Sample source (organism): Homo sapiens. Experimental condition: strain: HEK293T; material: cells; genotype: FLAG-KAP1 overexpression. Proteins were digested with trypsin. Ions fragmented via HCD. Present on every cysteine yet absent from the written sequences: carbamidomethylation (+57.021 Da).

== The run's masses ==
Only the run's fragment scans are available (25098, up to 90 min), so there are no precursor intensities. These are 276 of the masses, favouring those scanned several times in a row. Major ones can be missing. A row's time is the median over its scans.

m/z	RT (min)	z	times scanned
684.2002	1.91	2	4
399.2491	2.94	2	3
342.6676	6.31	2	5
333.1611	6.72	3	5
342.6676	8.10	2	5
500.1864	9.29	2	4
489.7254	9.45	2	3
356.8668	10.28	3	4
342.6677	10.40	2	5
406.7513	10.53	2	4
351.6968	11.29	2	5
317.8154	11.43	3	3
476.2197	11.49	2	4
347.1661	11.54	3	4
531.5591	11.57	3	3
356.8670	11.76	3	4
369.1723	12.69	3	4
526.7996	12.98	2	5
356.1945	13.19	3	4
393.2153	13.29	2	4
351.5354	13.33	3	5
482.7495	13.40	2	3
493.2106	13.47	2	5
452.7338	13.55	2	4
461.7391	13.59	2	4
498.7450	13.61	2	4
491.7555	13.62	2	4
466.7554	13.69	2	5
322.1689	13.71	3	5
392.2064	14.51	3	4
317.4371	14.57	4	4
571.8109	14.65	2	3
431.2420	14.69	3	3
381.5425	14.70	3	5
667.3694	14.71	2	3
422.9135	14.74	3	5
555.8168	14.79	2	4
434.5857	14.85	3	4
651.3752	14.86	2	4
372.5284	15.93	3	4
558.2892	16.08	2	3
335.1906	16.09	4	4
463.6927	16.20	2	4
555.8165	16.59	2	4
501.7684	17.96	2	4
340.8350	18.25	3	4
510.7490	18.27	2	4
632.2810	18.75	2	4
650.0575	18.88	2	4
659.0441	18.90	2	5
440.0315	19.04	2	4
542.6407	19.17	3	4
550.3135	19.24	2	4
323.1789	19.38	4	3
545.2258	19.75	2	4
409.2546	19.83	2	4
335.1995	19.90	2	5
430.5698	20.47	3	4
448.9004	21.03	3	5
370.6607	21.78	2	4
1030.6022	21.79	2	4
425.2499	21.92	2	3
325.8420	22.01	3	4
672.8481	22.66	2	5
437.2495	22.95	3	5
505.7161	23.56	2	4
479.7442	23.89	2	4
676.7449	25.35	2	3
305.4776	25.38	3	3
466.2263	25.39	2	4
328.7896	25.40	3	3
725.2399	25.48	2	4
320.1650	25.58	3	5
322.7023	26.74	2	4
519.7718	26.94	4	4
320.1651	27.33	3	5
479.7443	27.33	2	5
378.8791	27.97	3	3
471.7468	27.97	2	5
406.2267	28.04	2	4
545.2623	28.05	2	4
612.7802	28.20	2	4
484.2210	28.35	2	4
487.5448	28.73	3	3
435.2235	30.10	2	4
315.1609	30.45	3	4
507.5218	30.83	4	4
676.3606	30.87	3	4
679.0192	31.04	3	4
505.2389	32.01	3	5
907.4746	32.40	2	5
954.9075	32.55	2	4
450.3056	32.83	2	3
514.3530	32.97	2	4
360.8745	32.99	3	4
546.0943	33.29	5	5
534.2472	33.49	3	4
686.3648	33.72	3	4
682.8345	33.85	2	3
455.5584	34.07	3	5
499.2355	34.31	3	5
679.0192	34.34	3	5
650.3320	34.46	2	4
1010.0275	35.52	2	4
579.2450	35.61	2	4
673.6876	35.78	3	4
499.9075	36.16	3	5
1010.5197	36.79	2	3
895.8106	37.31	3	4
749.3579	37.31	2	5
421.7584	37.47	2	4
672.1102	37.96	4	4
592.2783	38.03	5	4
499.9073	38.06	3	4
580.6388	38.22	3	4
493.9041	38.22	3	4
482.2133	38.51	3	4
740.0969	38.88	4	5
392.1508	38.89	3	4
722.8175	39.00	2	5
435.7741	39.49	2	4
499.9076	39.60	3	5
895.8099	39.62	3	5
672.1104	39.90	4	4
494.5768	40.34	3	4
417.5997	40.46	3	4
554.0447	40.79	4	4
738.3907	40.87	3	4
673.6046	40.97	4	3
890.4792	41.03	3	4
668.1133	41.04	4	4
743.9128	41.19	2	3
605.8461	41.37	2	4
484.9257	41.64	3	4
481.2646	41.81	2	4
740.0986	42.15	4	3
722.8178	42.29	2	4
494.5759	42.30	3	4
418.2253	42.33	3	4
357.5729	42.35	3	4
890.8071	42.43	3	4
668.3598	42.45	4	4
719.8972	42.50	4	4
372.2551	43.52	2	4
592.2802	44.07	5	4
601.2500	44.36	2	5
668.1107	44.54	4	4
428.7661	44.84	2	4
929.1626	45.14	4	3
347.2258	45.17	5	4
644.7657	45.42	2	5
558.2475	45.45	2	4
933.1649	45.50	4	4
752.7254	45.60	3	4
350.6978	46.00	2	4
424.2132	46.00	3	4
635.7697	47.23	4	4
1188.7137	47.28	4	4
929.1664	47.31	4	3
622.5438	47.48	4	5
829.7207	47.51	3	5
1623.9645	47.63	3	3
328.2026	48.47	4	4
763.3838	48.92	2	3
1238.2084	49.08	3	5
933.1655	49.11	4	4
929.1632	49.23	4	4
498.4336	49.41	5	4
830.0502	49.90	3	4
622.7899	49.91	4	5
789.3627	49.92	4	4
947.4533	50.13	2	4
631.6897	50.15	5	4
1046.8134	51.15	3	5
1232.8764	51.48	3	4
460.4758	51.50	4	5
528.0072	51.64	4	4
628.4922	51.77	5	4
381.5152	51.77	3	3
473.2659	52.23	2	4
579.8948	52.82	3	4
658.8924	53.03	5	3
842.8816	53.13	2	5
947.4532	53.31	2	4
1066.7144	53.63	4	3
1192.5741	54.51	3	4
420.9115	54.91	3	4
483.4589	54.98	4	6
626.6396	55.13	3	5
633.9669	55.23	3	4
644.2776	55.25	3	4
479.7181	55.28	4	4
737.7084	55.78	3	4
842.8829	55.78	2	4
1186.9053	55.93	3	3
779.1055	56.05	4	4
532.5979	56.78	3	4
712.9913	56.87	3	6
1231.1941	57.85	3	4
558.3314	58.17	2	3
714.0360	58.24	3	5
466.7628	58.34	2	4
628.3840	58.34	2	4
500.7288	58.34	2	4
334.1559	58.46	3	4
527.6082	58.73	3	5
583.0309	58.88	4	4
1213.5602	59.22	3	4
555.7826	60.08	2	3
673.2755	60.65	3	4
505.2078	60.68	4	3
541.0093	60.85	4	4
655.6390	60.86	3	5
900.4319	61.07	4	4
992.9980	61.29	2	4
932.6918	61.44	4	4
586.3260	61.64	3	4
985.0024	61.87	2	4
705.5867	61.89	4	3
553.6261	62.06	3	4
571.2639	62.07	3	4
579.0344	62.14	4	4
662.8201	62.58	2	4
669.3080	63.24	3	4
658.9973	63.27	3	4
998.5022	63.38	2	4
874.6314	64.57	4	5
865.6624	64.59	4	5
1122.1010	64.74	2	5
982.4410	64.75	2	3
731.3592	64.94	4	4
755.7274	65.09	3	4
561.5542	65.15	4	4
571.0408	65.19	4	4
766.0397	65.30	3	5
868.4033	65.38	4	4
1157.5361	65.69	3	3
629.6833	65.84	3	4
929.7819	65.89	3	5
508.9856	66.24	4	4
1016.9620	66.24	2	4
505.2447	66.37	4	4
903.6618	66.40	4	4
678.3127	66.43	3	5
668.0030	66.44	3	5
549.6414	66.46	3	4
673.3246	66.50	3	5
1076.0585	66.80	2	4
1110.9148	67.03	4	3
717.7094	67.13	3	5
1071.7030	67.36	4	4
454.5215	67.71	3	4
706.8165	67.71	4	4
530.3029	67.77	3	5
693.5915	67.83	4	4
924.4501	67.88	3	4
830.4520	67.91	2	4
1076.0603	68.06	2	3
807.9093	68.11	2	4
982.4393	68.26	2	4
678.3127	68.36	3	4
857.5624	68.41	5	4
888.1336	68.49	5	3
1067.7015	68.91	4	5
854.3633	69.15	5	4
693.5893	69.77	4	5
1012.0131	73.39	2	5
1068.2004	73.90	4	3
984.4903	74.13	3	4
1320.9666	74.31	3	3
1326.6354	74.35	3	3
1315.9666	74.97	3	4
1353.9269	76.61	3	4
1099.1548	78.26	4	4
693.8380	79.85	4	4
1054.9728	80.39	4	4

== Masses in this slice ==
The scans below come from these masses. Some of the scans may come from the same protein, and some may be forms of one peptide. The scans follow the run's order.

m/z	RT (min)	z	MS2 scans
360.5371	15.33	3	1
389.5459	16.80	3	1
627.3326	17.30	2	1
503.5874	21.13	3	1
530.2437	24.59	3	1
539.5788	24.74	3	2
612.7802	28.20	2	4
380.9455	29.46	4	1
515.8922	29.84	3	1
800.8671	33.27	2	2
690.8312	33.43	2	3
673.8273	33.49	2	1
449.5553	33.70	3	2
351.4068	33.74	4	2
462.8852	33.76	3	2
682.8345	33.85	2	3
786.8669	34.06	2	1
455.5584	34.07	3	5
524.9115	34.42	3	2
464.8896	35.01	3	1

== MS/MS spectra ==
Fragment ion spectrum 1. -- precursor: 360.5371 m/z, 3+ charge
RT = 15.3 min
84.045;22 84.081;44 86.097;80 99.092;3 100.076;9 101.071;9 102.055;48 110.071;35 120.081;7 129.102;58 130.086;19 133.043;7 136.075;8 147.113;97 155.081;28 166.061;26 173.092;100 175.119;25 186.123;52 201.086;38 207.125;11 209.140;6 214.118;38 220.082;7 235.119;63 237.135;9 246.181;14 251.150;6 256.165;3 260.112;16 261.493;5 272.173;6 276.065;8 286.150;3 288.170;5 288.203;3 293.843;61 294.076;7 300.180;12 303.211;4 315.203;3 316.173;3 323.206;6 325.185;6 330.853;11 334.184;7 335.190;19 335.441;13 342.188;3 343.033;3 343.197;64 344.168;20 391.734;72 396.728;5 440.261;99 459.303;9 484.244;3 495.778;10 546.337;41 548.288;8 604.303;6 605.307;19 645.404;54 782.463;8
Sequences that fit: {"AEPHVSGVKR": "99%"}
From: Transcription intermediary factor 1-beta (TRIM28, Q13263)
What each peak is: 175.12 y1, 303.21 y2, 459.30 y4, 546.34 y5, 645.40 y6, 323.21 y6(2+), 782.46 y7, 391.73 y7(2+), 261.49 y7(3+), 440.26 y8(2+), 293.84 y8(3+), 201.09 b2, 495.78 y9-H2O(2+), 173.09 a2, 334.18 internal PHV, 343.20 internal VSGV, 84.05 Imm-E-H2O, 84.08 Imm-K-NH3, 102.06 Imm-E, 110.07 Imm-H

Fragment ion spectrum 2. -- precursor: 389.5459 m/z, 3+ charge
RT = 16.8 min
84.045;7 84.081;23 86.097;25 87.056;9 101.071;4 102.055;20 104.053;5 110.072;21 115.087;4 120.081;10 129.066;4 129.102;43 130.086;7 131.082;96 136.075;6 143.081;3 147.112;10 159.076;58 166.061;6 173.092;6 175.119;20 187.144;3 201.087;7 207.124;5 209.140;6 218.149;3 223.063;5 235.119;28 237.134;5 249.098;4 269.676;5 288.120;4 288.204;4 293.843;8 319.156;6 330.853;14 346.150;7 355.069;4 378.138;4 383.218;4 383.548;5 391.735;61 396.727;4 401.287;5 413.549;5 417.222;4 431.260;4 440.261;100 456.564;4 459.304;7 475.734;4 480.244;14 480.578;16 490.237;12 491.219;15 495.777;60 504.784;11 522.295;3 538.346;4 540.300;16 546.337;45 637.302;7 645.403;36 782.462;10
Against scan 1, the neutral mass is about 87.03 Da heavier. The peaks in common include scan 1's y1, y4, y5, y6, y7, y7(2+), y8(2+) and y8(3+). Moved by the same mass: that scan's b2 to 288.12 (b3 here).
Sequences that fit: {"SAEPHVSGVKR": "99%"}
From: Transcription intermediary factor 1-beta (TRIM28, Q13263)
What each peak is: 175.12 y1, 459.30 y4, 546.34 y5, 645.40 y6, 782.46 y7, 391.74 y7(2+), 440.26 y8(2+), 293.84 y8(3+), 504.78 y9(2+), 540.30 y10(2+), 159.08 b2, 288.12 b3, 383.22 y7-NH3(2+), 431.26 y8-H2O(2+), 495.78 y9-H2O(2+), 131.08 a2, 383.55 p-H2O(3+), 173.09 internal AE-CO, 201.09 internal AE, 207.12 internal PH-CO, 209.14 internal HV-CO, 235.12 internal PH, 237.13 internal HV, 84.05 Imm-E-H2O, 84.08 Imm-K-NH3, 102.06 Imm-E, 110.07 Imm-H

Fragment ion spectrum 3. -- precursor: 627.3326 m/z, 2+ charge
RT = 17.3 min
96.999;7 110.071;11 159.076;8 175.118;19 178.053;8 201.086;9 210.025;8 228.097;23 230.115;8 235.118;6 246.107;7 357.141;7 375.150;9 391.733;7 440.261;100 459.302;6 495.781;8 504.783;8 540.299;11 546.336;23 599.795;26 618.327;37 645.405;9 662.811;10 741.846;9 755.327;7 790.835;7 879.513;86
Against scan 2, this peptide measures about 87.03 Da heavier. The peaks in common include that scan's y1, y4, y5, y6, y7(2+), y8(2+), y9(2+) and y10(2+). Shifted by that mass: scan 2's b2 to 246.11 (b3 here), b3 to 375.15 (b4 here).
Sequences that fit: {"SSAEPHVSGVKR": "99%"}
From: Transcription intermediary factor 1-beta (TRIM28, Q13263)
What each peak is: 175.12 y1, 459.30 y4, 546.34 y5, 645.41 y6, 391.73 y7(2+), 879.51 y8, 440.26 y8(2+), 504.78 y9(2+), 540.30 y10(2+), 246.11 b3, 375.15 b4, 495.78 y9-H2O(2+), 228.10 b3-H2O, 357.14 b4-H2O, 618.33 p-H2O(2+), 159.08 internal SA, 201.09 internal AE, 235.12 internal PH, 110.07 Imm-H

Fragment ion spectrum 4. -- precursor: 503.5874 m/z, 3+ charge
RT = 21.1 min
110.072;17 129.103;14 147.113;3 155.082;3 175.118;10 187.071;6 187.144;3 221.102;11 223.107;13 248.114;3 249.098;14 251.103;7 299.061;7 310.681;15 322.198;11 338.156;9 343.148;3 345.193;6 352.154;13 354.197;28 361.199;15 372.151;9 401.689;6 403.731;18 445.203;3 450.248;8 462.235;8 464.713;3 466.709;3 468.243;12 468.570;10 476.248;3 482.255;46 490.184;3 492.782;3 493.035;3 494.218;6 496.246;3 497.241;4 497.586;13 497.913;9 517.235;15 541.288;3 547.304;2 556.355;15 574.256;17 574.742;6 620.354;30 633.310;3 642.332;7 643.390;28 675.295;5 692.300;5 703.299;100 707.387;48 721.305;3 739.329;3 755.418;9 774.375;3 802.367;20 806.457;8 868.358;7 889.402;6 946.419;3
Sequences that fit: {"SRSGEGEVSGLM(+15.99)RK": "99%"}
From: Transcription intermediary factor 1-beta (TRIM28, Q13263)
What each peak is: 147.11 y1, 450.25 y3, 620.35 y5, 310.68 y5(2+), 707.39 y6, 354.20 y6(2+), 806.46 y7, 403.73 y7(2+), 633.31 y12(2+), 517.24 b5, 574.26 b6, 703.30 b7, 352.15 b7(2+), 802.37 b8, 401.69 b8(2+), 889.40 b9, 445.20 b9(2+), 946.42 b10, 129.10 y1-H2O, 556.36 y5-CH4SO, 643.39 y6-CH4SO, 322.20 y6-CH4SO(2+), 345.19 y6-H2O(2+), 343.15 b7-H2O(2+), 464.71 b10-H2O(2+), 774.38 a8, 482.26 p-CH4SO(3+), 497.59 p-H2O(3+), 497.91 p-NH3(3+), 187.07 internal GE

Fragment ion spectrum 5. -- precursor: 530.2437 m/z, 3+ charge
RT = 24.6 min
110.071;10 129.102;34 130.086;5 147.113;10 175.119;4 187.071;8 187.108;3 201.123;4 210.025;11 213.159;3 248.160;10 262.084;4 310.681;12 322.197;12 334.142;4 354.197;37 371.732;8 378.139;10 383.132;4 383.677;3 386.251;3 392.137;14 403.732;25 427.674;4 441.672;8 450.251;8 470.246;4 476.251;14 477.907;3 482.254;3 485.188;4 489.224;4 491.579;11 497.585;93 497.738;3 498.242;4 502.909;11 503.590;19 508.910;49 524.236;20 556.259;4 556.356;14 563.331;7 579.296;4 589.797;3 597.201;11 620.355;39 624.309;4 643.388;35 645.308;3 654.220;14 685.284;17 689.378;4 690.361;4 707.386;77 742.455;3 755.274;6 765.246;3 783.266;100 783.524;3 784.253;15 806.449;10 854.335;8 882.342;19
Compared with scan 4, this peptide measures about 79.97 Da heavier. Shared peaks include that scan's y1, y3, y5, y5(2+), y6, y6(2+), y7 and y7(2+). Shifted by that mass, divided by the ion's charge: scan 4's b5 to 597.20, b6 to 654.22, b7 to 783.27, b7(2+) to 392.14, b8 to 882.34.
Sequences that fit: {"SRS(+79.97)GEGEVSGLM(+15.99)RK": "70%", "S(+79.97)RSGEGEVSGLM(+15.99)RK": "25%"}
From: Transcription intermediary factor 1-beta (TRIM28, Q13263)
What each peak is for the leading candidate: 147.11 y1, 450.25 y3, 563.33 y4, 620.36 y5, 310.68 y5(2+), 707.39 y6, 354.20 y6(2+), 806.45 y7, 403.73 y7(2+), 589.80 y11(2+), 597.20 b5, 654.22 b6, 783.27 b7, 392.14 b7(2+), 882.34 b8, 441.67 b8(2+), 485.19 b9(2+), 129.10 y1-H2O, 130.09 y1-NH3, 386.25 y3-CH4SO, 556.36 y5-CH4SO, 643.39 y6-CH4SO, 689.38 y6-H2O, 690.36 y6-NH3, 322.20 y6-CH4SO(2+), 742.46 y7-CH4SO, 371.73 y7-CH4SO(2+), 624.31 y12-H3PO4(2+), 685.28 b7-H3PO4, 383.13 b7-H2O(2+), 755.27 a7, 854.34 a8, 497.59 p-H3PO4(3+), 508.91 p-CH4SO(3+), 524.24 p-H2O(3+), 187.07 internal GE, 187.11 internal VS

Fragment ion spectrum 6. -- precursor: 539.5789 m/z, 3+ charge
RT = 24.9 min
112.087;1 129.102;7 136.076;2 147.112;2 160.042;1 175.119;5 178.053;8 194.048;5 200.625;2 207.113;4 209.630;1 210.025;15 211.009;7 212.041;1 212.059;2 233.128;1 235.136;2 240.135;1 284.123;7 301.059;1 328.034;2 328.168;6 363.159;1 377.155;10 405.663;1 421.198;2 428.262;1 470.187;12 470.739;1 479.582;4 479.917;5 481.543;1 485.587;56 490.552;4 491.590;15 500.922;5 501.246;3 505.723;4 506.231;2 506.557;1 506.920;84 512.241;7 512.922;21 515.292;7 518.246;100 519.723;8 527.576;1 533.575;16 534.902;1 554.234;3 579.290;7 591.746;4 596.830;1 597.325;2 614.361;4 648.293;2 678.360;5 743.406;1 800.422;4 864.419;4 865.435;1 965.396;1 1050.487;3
Sequences that fit: {"RSRS(+79.97)GEGEVSGLM(+15.99)R": "85%", "RS(+79.97)RSGEGEVSGLM(+15.99)R": "15%"}
From: Transcription intermediary factor 1-beta (TRIM28, Q13263)
What each peak is for the leading candidate: 175.12 y1, 579.29 y5, 678.36 y6, 864.42 y8, 1050.49 y10, 200.63 b3(2+), 284.12 b4(2+), 377.16 b6(2+), 405.66 b7(2+), 470.19 b8(2+), 519.72 b9(2+), 591.75 b11(2+), 648.29 b12(2+), 428.26 y4-CH4SO, 515.29 y5-CH4SO, 614.36 y6-CH4SO, 743.41 y7-CH4SO, 800.42 y8-CH4SO, 235.14 b4-H3PO4(2+), 328.17 b6-H3PO4(2+), 421.20 b8-H3PO4(2+), 470.74 b9-H3PO4(2+), 554.23 b10-H2O(2+), 506.92 p-H3PO4(3+), 518.25 p-CH4SO(3+), 533.58 p-H2O(3+), 112.09 Imm-R-NH3

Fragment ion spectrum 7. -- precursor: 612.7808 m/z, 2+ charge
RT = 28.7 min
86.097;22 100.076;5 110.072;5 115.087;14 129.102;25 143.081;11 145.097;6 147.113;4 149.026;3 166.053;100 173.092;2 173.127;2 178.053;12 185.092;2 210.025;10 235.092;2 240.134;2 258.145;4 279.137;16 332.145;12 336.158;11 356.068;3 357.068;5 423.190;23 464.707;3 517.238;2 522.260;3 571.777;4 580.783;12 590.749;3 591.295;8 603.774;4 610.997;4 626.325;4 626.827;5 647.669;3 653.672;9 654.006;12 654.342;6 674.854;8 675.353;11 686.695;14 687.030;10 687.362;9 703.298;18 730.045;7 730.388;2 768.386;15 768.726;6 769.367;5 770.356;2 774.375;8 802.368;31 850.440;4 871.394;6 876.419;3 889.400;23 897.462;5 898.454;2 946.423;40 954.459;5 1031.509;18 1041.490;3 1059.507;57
Relative to scan 4, the neutral mass is about 284.19 Da lighter. The peaks in common include that scan's b5, b7, b8, b9 and b10. Moved by the same mass: scan 4's y3 to 166.05 (y1 here), y5 to 336.16 (y3 here), y6 to 423.19 (y4 here), y7 to 522.26 (y5 here).
Sequences that fit: {"SRSGEGEVSGLM(+15.99)": "99%"}
From: Transcription intermediary factor 1-beta (TRIM28, Q13263)
What each peak is: 166.05 y1, 279.14 y2, 336.16 y3, 423.19 y4, 522.26 y5, 517.24 b5, 703.30 b7, 802.37 b8, 889.40 b9, 946.42 b10, 1059.51 b11, 871.39 b9-H2O, 464.71 b10-H2O(2+), 1041.49 b11-H2O, 774.38 a8, 1031.51 a11, 580.78 p-CH4SO(2+), 603.77 p-H2O(2+), 240.13 internal SGL-H2O, 258.15 internal SGL, 86.10 Imm-L/I

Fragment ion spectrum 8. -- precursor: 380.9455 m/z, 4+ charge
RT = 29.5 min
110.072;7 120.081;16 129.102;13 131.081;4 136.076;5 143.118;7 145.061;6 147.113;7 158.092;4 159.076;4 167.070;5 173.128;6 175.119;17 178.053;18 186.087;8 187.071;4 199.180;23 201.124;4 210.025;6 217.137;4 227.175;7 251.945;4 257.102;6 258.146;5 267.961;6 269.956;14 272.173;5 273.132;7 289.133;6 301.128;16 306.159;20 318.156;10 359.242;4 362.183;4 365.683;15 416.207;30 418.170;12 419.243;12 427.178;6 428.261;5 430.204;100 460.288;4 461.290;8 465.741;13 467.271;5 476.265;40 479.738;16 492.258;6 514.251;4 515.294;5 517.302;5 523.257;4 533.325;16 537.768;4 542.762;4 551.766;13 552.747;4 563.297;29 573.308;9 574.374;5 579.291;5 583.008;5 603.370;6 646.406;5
Sequences that fit: {"RSRSGEGEVSGLMR": "99%"}
From: Transcription intermediary factor 1-beta (TRIM28, Q13263)
What each peak is: 175.12 y1, 306.16 y2, 419.24 y3, 476.27 y4, 563.30 y5, 365.68 b7(2+), 430.20 b8(2+), 479.74 b9(2+), 523.26 b10(2+), 551.77 b11(2+), 158.09 y1-NH3, 289.13 y2-NH3, 416.21 y8-NH3(2+), 514.25 b10-H2O(2+), 542.76 b11-H2O(2+), 145.06 internal SG, 159.08 internal GE-CO, 187.07 internal GE, 258.15 internal SGL

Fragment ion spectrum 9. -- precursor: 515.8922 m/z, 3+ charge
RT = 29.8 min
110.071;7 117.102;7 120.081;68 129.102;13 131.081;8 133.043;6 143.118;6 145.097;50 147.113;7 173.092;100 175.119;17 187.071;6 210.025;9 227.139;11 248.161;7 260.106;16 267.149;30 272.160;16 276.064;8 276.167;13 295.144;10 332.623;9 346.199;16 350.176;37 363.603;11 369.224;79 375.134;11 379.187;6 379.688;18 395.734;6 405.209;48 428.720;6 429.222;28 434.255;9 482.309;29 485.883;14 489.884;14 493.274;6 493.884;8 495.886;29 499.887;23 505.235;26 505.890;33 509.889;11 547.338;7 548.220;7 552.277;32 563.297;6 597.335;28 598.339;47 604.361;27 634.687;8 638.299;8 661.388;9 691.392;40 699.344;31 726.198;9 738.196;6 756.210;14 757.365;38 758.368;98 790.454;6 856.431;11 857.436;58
Sequences that fit: {"SRSGEGEVSGLMRK with an iron(III) ion in place of three protons (+52.911 Da) (unlocalised)": "40%"}
From: Transcription intermediary factor 1-beta (TRIM28, Q13263), if the peptide is right
What each peak is: 147.11 y1, 434.26 y3, 547.34 y4, 604.36 y5, 691.39 y6, 346.20 y6(2+), 790.45 y7, 395.73 y7(2+), 756.21 b7, 129.10 y1-H2O, 738.20 b7-H2O, 509.89 p-H2O(3+)

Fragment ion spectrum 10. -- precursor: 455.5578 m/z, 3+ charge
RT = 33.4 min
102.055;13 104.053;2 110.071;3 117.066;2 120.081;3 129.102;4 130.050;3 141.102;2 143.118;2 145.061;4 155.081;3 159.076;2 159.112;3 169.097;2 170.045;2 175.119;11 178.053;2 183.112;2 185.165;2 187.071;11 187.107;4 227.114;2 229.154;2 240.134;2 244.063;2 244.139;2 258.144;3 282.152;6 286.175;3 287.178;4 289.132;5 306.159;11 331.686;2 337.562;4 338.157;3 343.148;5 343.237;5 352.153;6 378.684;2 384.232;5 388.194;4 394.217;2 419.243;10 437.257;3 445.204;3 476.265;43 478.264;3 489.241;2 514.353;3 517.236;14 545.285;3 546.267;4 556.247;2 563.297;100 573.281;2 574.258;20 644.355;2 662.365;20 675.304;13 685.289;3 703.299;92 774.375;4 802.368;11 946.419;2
Against scan 8, the neutral mass is about 156.10 Da lighter. Recurring here: that scan's y1, y2, y3, y4 and y5. Shifted by that mass, divided by the ion's charge: scan 8's b8(2+) to 352.15 (b7(2+) here), b10(2+) to 445.20 (b9(2+) here).
Sequences that fit: {"SRSGEGEVSGLMR": "99%"}
From: Transcription intermediary factor 1-beta (TRIM28, Q13263)
What each peak is: 175.12 y1, 306.16 y2, 419.24 y3, 476.27 y4, 563.30 y5, 282.15 y5(2+), 662.37 y6, 331.69 y6(2+), 489.24 y9(2+), 244.14 b2, 388.19 b4, 517.24 b5, 574.26 b6, 703.30 b7, 352.15 b7(2+), 802.37 b8, 445.20 b9(2+), 946.42 b10, 289.13 y2-NH3, 545.29 y5-H2O, 546.27 y5-NH3, 644.36 y6-H2O, 774.38 y7-NH3, 227.11 b2-NH3, 556.25 b6-H2O, 685.29 b7-H2O, 343.15 b7-H2O(2+), 675.30 a7, 117.07 internal SG-CO, 145.06 internal SG, 159.08 internal GE-CO, 159.11 internal VS-CO, 169.10 internal VS-H2O, 187.07 internal GE, 187.11 internal VS, 240.13 internal SGL-H2O, 258.14 internal SGL, 102.06 Imm-E, 104.05 Imm-M

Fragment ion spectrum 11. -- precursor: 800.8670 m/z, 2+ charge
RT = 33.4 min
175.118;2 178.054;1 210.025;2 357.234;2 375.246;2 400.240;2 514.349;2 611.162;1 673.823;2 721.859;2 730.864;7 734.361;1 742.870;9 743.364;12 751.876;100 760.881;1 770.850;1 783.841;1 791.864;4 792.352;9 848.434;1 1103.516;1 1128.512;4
Sequences that fit: {"RSRS(+79.97)GEGEVSGLMR": "70%"}
From: Transcription intermediary factor 1-beta (TRIM28, Q13263), if the peptide is right
What each peak is: 175.12 y1, 848.43 y8, 400.24 b3, 1103.52 y11-H3PO4, 673.82 y13-H3PO4(2+), 751.88 p-H3PO4(2+), 791.86 p-H2O(2+), 792.35 p-NH3(2+)

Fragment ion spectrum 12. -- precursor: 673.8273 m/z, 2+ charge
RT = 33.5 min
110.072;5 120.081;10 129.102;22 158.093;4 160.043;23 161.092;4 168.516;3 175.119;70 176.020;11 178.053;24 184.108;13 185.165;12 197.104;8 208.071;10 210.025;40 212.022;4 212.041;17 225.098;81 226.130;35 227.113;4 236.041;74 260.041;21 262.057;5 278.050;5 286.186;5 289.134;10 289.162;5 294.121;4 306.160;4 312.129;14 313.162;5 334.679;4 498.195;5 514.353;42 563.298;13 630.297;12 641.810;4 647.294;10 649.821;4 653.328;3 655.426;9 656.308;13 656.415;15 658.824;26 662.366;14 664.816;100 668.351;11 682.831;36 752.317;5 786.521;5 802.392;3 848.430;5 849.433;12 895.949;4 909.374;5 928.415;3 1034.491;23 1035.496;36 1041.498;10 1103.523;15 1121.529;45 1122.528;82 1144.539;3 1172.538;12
Against scan 10, the neutral mass is about 18.01 Da lighter. The peaks in common include that scan's y1, y2, y5 and y6. Moved by the same mass: that scan's b2 to 226.13, b10 to 928.42.
Sequences that fit: {"S(-18.01)RSGEGEVSGLMR": "70%", "SRS(-18.01)GEGEVSGLMR": "15%"}
From: Transcription intermediary factor 1-beta (TRIM28, Q13263)
What each peak is for the leading candidate: 175.12 y1, 306.16 y2, 563.30 y5, 662.37 y6, 848.43 y8, 1034.49 y10, 1121.53 y11, 226.13 b2, 313.16 b3, 928.42 b10, 1041.50 b11, 1172.54 b12, 158.09 y1-NH3, 289.13 y2-NH3, 1103.52 y11-H2O, 1144.54 a12

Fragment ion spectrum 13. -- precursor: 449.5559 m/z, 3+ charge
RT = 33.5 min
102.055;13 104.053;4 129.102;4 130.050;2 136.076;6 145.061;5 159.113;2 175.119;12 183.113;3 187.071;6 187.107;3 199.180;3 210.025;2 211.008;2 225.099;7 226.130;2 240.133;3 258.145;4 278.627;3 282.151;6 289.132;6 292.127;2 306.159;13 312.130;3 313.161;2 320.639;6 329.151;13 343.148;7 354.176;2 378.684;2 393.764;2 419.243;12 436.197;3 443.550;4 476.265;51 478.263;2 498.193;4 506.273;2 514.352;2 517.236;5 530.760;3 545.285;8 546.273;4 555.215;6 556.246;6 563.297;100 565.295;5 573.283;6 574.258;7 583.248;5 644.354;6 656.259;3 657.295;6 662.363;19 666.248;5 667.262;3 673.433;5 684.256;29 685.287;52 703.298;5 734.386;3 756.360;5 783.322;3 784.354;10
Sequences that fit: no confident match

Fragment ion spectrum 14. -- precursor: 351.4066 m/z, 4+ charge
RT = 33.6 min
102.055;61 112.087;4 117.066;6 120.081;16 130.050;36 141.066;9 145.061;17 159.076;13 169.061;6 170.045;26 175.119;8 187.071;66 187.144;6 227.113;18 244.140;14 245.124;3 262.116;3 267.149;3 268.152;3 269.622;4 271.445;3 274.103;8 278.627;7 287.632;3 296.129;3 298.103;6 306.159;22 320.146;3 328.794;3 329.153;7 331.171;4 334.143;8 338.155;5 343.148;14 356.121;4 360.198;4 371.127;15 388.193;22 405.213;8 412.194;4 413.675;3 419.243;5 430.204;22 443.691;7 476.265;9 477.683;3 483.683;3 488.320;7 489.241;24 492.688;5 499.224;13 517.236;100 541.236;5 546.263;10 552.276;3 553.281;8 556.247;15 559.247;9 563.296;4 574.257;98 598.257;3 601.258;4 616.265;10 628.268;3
Compared with scan 10, this peptide measures about 37.95 Da heavier. The peaks in common include scan 10's b4, b5, b6, y1, y2, y3, y4 and y5. Moved by the same mass, divided by the ion's charge: scan 10's b7(2+) to 371.13.
Sequences that fit: {"SRSGEGEVSGLMR plus a calcium ion in place of two protons (+37.947 Da), site not determined": "90%"}
From: Transcription intermediary factor 1-beta (TRIM28, Q13263)
What each peak is: 175.12 y1, 306.16 y2, 419.24 y3, 476.27 y4, 563.30 y5, 443.69 y8(2+), 244.14 b2, 331.17 b3, 388.19 b4, 517.24 b5, 574.26 b6, 287.63 b6(2+), 371.13 b7(2+), 492.69 b10(2+), 227.11 b2-NH3, 499.22 b5-H2O, 556.25 b6-H2O, 278.63 b6-H2O(2+), 483.68 b10-H2O(2+), 360.20 a4, 489.24 a5, 546.26 a6, 117.07 internal SG-CO, 145.06 internal SG, 159.08 internal GE-CO, 169.06 internal GE-H2O, 187.07 internal GE, 274.10 internal SGE, 430.20 internal RSGE, 102.06 Imm-E, 112.09 Imm-R-NH3

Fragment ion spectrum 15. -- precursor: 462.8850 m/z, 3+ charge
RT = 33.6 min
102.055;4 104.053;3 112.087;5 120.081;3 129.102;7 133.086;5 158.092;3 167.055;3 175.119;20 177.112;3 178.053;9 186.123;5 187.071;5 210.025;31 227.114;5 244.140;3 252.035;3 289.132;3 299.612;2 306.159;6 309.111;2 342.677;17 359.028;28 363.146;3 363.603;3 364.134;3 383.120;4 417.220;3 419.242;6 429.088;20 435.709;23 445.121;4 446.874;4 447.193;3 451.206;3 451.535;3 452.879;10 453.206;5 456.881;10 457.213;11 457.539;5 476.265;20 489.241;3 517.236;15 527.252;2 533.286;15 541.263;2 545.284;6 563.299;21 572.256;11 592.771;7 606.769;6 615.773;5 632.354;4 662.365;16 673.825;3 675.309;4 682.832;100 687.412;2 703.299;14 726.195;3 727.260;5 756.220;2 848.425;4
Relative to scan 10, this peptide measures about 21.98 Da heavier. Shared peaks include that scan's b2, b5, y1, y2, y3, y4, y5 and y6. Moved by the same mass, divided by the ion's charge: scan 10's b7(2+) to 363.15.
Sequences that fit: {"SRSGEGEVSGLMR + a sodium ion in place of a proton (+21.982 Da) (site open)": "90%"}
From: Transcription intermediary factor 1-beta (TRIM28, Q13263)
What each peak is: 175.12 y1, 306.16 y2, 419.24 y3, 476.27 y4, 563.30 y5, 662.37 y6, 435.71 y8(2+), 572.26 y11(2+), 244.14 b2, 517.24 b5, 363.15 b7(2+), 606.77 b12(2+), 158.09 y1-NH3, 289.13 y2-NH3, 545.28 y5-H2O, 227.11 b2-NH3, 447.19 b9-H2O(2+), 489.24 a5, 456.88 p-H2O(3+), 457.21 p-NH3(3+), 102.06 Imm-E, 104.05 Imm-M, 112.09 Imm-R-NH3

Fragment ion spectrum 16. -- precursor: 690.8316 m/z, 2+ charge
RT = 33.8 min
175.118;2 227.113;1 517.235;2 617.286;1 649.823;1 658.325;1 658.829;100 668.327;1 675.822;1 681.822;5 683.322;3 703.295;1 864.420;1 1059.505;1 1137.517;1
Compared with scan 10, the neutral mass is about 16.00 Da heavier. The peaks in common include scan 10's b5, b7 and y1.
Sequences that fit: {"SRSGEGEVSGLM(+15.99)R": "90%"}
From: Transcription intermediary factor 1-beta (TRIM28, Q13263)
What each peak is: 175.12 y1, 864.42 y8, 1137.52 y11, 517.24 b5, 703.30 b7, 1059.51 b11, 227.11 b2-NH3, 658.83 p-CH4SO(2+), 681.82 p-H2O(2+)

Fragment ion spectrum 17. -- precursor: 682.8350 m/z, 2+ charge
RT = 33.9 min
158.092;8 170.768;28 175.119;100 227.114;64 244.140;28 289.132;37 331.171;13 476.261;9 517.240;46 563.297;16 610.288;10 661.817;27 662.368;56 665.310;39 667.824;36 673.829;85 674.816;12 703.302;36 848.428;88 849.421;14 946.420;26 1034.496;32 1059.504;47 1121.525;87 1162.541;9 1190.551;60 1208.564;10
The same neutral mass as scan 10, at another charge and at about the same time. The peaks in common include scan 10's b2, b5, b7, b10, y1, y4, y5 and y6.
Sequences that fit: {"SRSGEGEVSGLMR": "99%"}
From: Transcription intermediary factor 1-beta (TRIM28, Q13263)
What each peak is: 175.12 y1, 476.26 y4, 563.30 y5, 662.37 y6, 848.43 y8, 1034.50 y10, 1121.53 y11, 244.14 b2, 331.17 b3, 517.24 b5, 703.30 b7, 946.42 b10, 1059.50 b11, 1190.55 b12, 158.09 y1-NH3, 289.13 y2-NH3, 227.11 b2-NH3, 673.83 p-H2O(2+)

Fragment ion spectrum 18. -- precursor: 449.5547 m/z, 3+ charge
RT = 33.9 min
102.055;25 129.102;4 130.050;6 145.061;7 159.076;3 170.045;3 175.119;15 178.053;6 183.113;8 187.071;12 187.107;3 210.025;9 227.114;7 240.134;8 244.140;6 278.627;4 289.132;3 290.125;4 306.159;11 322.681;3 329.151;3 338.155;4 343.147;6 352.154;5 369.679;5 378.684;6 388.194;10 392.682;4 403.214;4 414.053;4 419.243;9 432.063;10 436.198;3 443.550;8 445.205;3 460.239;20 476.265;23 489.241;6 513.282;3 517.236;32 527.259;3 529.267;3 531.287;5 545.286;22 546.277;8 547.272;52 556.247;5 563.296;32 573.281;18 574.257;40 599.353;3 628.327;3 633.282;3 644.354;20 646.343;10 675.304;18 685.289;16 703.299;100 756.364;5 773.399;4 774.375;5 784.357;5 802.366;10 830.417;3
Relative to scan 10, this peptide measures about 18.01 Da lighter. Recurring here: scan 10's b6, b7, b7(2+), b8, y1, y2, y3 and y4. Shifted by that mass, divided by the ion's charge: that scan's b9(2+) to 436.20, y5 to 545.29, y6 to 644.35, y6(2+) to 322.68.
Sequences that fit: {"SRSGEGEVS(-18.01)GLMR": "60%"}
From: Transcription intermediary factor 1-beta (TRIM28, Q13263), if the peptide is right
What each peak is: 175.12 y1, 306.16 y2, 419.24 y3, 476.27 y4, 545.29 y5, 644.35 y6, 322.68 y6(2+), 773.40 y7, 830.42 y8, 244.14 b2, 388.19 b4, 517.24 b5, 574.26 b6, 703.30 b7, 352.15 b7(2+), 802.37 b8, 436.20 b9(2+), 289.13 y2-NH3, 756.36 y7-NH3, 227.11 b2-NH3, 556.25 b6-H2O, 278.63 b6-H2O(2+), 685.29 b7-H2O, 343.15 b7-H2O(2+), 784.36 b8-H2O, 392.68 b8-H2O(2+), 489.24 a5, 675.30 a7, 774.38 a8, 443.55 p-H2O(3+), 145.06 internal SG, 159.08 internal GE-CO, 187.07 internal GE, 240.13 internal S(-18.01)GL, 102.06 Imm-E

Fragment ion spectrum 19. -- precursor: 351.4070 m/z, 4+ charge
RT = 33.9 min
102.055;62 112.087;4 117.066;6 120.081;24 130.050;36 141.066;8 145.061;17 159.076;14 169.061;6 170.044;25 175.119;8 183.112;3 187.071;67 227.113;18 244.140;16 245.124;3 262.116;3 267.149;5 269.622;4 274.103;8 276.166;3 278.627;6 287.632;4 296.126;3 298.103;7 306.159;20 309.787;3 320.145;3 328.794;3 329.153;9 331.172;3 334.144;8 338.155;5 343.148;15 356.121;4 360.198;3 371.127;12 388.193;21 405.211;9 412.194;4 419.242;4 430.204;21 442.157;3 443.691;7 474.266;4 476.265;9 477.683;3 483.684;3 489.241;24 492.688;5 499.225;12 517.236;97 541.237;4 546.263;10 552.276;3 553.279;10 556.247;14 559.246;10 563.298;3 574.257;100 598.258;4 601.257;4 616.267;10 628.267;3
The same precursor as scan 14 and at about the same time. Shared peaks include scan 14's b7(2+), b10(2+), y1, y2, y3, y4, y5 and y8(2+).
Sequences that fit: {"SRSGEGEVSGLMR, carrying a calcium ion in place of two protons (+37.947 Da) at an undetermined site": "90%"}
From: Transcription intermediary factor 1-beta (TRIM28, Q13263)
What each peak is: 175.12 y1, 306.16 y2, 419.24 y3, 476.27 y4, 563.30 y5, 443.69 y8(2+), 244.14 b2, 331.17 b3, 388.19 b4, 517.24 b5, 574.26 b6, 287.63 b6(2+), 371.13 b7(2+), 492.69 b10(2+), 227.11 b2-NH3, 499.23 b5-H2O, 556.25 b6-H2O, 278.63 b6-H2O(2+), 483.68 b10-H2O(2+), 360.20 a4, 489.24 a5, 546.26 a6, 117.07 internal SG-CO, 145.06 internal SG, 159.08 internal GE-CO, 169.06 internal GE-H2O, 187.07 internal GE, 274.10 internal SGE, 430.20 internal RSGE, 102.06 Imm-E, 112.09 Imm-R-NH3

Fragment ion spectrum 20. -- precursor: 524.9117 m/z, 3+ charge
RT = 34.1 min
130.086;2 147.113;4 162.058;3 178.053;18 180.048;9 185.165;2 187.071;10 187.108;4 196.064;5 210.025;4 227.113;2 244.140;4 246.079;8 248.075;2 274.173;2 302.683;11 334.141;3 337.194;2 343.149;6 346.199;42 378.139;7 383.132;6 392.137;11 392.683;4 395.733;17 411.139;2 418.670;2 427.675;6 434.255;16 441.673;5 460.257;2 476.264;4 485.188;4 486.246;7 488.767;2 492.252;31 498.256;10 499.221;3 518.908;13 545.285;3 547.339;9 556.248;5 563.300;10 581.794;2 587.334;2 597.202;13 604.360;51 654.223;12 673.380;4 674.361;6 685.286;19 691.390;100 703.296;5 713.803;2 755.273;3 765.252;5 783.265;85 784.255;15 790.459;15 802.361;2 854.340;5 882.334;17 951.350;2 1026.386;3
Sequences that fit: {"SRS(+79.97)GEGEVSGLMRK": "95%"}
From: Transcription intermediary factor 1-beta (TRIM28, Q13263)
What each peak is: 147.11 y1, 434.26 y3, 547.34 y4, 274.17 y4(2+), 604.36 y5, 302.68 y5(2+), 691.39 y6, 346.20 y6(2+), 790.46 y7, 395.73 y7(2+), 460.26 y8(2+), 488.77 y9(2+), 581.79 y11(2+), 244.14 b2, 411.14 b3, 597.20 b5, 654.22 b6, 783.27 b7, 392.14 b7(2+), 882.33 b8, 441.67 b8(2+), 485.19 b9(2+), 1026.39 b10, 713.80 b13(2+), 130.09 y1-NH3, 587.33 y5-NH3, 673.38 y6-H2O, 674.36 y6-NH3, 337.19 y6-H2O(2+), 227.11 b2-NH3, 499.22 b5-H3PO4, 556.25 b6-H3PO4, 685.29 b7-H3PO4, 765.25 b7-H2O, 343.15 b7-H3PO4(2+), 383.13 b7-H2O(2+), 392.68 b8-H3PO4(2+), 951.35 b9-H2O, 755.27 a7, 854.34 a8, 492.25 p-H3PO4(3+), 518.91 p-H2O(3+), 187.07 internal GE, 187.11 internal VS

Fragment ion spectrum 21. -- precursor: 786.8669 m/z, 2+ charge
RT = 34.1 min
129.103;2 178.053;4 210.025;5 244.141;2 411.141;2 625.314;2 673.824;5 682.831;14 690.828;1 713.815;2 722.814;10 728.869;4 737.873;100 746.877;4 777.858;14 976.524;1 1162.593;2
Sequences that fit: {"SRS(+79.97)GEGEVSGLMRK": "40%", "S(+79.97)RSGEGEVSGLMRK": "30%"}
From: Transcription intermediary factor 1-beta (TRIM28, Q13263), if the peptide is right
What each peak is for the leading candidate: 976.52 y9, 1162.59 y11, 244.14 b2, 411.14 b3, 713.82 b13(2+), 129.10 y1-H2O, 737.87 p-H3PO4(2+), 777.86 p-H2O(2+)

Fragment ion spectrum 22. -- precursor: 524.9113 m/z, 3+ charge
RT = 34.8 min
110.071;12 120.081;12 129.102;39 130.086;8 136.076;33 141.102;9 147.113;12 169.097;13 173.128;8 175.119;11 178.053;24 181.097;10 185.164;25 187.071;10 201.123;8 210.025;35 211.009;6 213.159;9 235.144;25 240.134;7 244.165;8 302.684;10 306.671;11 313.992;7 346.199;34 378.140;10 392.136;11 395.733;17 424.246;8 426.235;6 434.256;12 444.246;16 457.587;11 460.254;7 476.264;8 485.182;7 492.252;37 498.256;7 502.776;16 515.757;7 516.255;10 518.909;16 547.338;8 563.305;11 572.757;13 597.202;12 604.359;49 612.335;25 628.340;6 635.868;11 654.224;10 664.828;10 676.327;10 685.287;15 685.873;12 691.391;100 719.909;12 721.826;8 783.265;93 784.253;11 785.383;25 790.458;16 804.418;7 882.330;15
Same precursor as scan 20. A modification may sit on another residue here, which would move the fragments between the two sites. The peaks in common include scan 20's y4, y5, y5(2+), y6, y6(2+), y7, y7(2+) and y8(2+).
Sequences that fit: {"S(+79.97)RSGEGEVSGLMRK": "70%", "SRS(+79.97)GEGEVSGLMRK": "30%"}
From: Transcription intermediary factor 1-beta (TRIM28, Q13263)
What each peak is for the leading candidate: 147.11 y1, 434.26 y3, 547.34 y4, 604.36 y5, 302.68 y5(2+), 691.39 y6, 346.20 y6(2+), 790.46 y7, 395.73 y7(2+), 460.25 y8(2+), 597.20 b5, 654.22 b6, 783.27 b7, 392.14 b7(2+), 882.33 b8, 485.18 b9(2+), 129.10 y1-H2O, 130.09 y1-NH3, 685.29 b7-H3PO4, 664.83 b13-H3PO4(2+), 492.25 p-H3PO4(3+), 518.91 p-H2O(3+), 187.07 internal GE

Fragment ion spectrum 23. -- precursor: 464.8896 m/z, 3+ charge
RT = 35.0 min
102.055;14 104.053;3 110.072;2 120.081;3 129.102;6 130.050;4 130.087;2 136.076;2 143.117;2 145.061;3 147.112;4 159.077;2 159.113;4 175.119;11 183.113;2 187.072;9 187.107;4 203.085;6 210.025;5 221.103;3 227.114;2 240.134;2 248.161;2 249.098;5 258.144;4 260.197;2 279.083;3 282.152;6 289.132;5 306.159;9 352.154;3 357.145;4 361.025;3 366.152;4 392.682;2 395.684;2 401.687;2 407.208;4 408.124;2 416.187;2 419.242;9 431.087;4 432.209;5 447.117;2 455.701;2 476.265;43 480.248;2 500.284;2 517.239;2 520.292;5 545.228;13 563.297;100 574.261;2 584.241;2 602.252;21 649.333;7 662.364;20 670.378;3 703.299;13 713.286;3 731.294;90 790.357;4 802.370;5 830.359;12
Sequences that fit: {"SRS(+27.99)GEGEVSGLMR": "45%", "(+27.99)-SRSGEGEVSGLMR": "35%", "S(+27.99)RSGEGEVSGLMR": "10%"}
From: Transcription intermediary factor 1-beta (TRIM28, Q13263)
What each peak is for the leading candidate: 175.12 y1, 306.16 y2, 419.24 y3, 476.27 y4, 563.30 y5, 282.15 y5(2+), 662.36 y6, 416.19 b4, 545.23 b5, 602.25 b6, 731.29 b7, 366.15 b7(2+), 830.36 b8, 289.13 y2-NH3, 227.11 b2-NH3, 584.24 b6-H2O, 713.29 b7-H2O, 357.15 b7-H2O(2+), 517.24 a5, 574.26 a6, 703.30 a7, 802.37 a8, 145.06 internal SG, 159.08 internal GE-CO, 159.11 internal VS-CO, 187.07 internal GE, 187.11 internal VS, 240.13 internal SGL-H2O, 258.14 internal SGL, 102.06 Imm-E, 104.05 Imm-M

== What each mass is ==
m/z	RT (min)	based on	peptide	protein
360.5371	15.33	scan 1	AEPHVSGVKR	TRIM28
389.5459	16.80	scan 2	SAEPHVSGVKR	TRIM28
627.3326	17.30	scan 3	SSAEPHVSGVKR	TRIM28
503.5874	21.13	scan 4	SRSGEGEVSGLM(+15.99)RK	TRIM28
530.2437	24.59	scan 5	SRS(+79.97)GEGEVSGLM(+15.99)RK (site uncertain)	TRIM28
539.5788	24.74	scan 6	RSRS(+79.97)GEGEVSGLM(+15.99)R (site uncertain)	TRIM28
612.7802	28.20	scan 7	SRSGEGEVSGLM(+15.99)	TRIM28
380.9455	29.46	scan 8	RSRSGEGEVSGLMR	TRIM28
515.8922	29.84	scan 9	SRSGEGEVSGLMRK and an iron(III) ion in place of three protons (+52.911 Da), position not fixed by the fragments (only a guess)	TRIM28, if the peptide is right
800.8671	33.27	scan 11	RSRS(+79.97)GEGEVSGLMR (uncertain)	TRIM28, if the peptide is right
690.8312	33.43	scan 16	SRSGEGEVSGLM(+15.99)R	TRIM28
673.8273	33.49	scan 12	S(-18.01)RSGEGEVSGLMR (site uncertain)	TRIM28
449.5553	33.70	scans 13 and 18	SRSGEGEVS(-18.01)GLMR (uncertain)	TRIM28, if the peptide is right
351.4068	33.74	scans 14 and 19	SRSGEGEVSGLMR with a calcium ion in place of two protons (+37.947 Da); the site is not settled	TRIM28
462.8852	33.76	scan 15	SRSGEGEVSGLMR with a sodium ion in place of a proton (+21.982 Da) (unlocalised)	TRIM28
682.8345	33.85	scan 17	SRSGEGEVSGLMR	TRIM28
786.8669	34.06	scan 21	SRS(+79.97)GEGEVSGLMRK (only a guess)	TRIM28, if the peptide is right
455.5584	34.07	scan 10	SRSGEGEVSGLMR	TRIM28
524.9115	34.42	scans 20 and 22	SRS(+79.97)GEGEVSGLMRK	TRIM28
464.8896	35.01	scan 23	SRS(+27.99)GEGEVSGLMR (site uncertain)	TRIM28

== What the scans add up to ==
- Scans 1, 2, 3, 4, 5, 6, 7, 8, 10, 12, 14, 15, 16, 17, 19, 20, 22 and 23: 7 peptides of Transcription intermediary factor 1-beta (TRIM28, Q13263). These scans cover residues 459-484 of its 835 residues. Scans 9, 11, 18 and 21 may belong here too.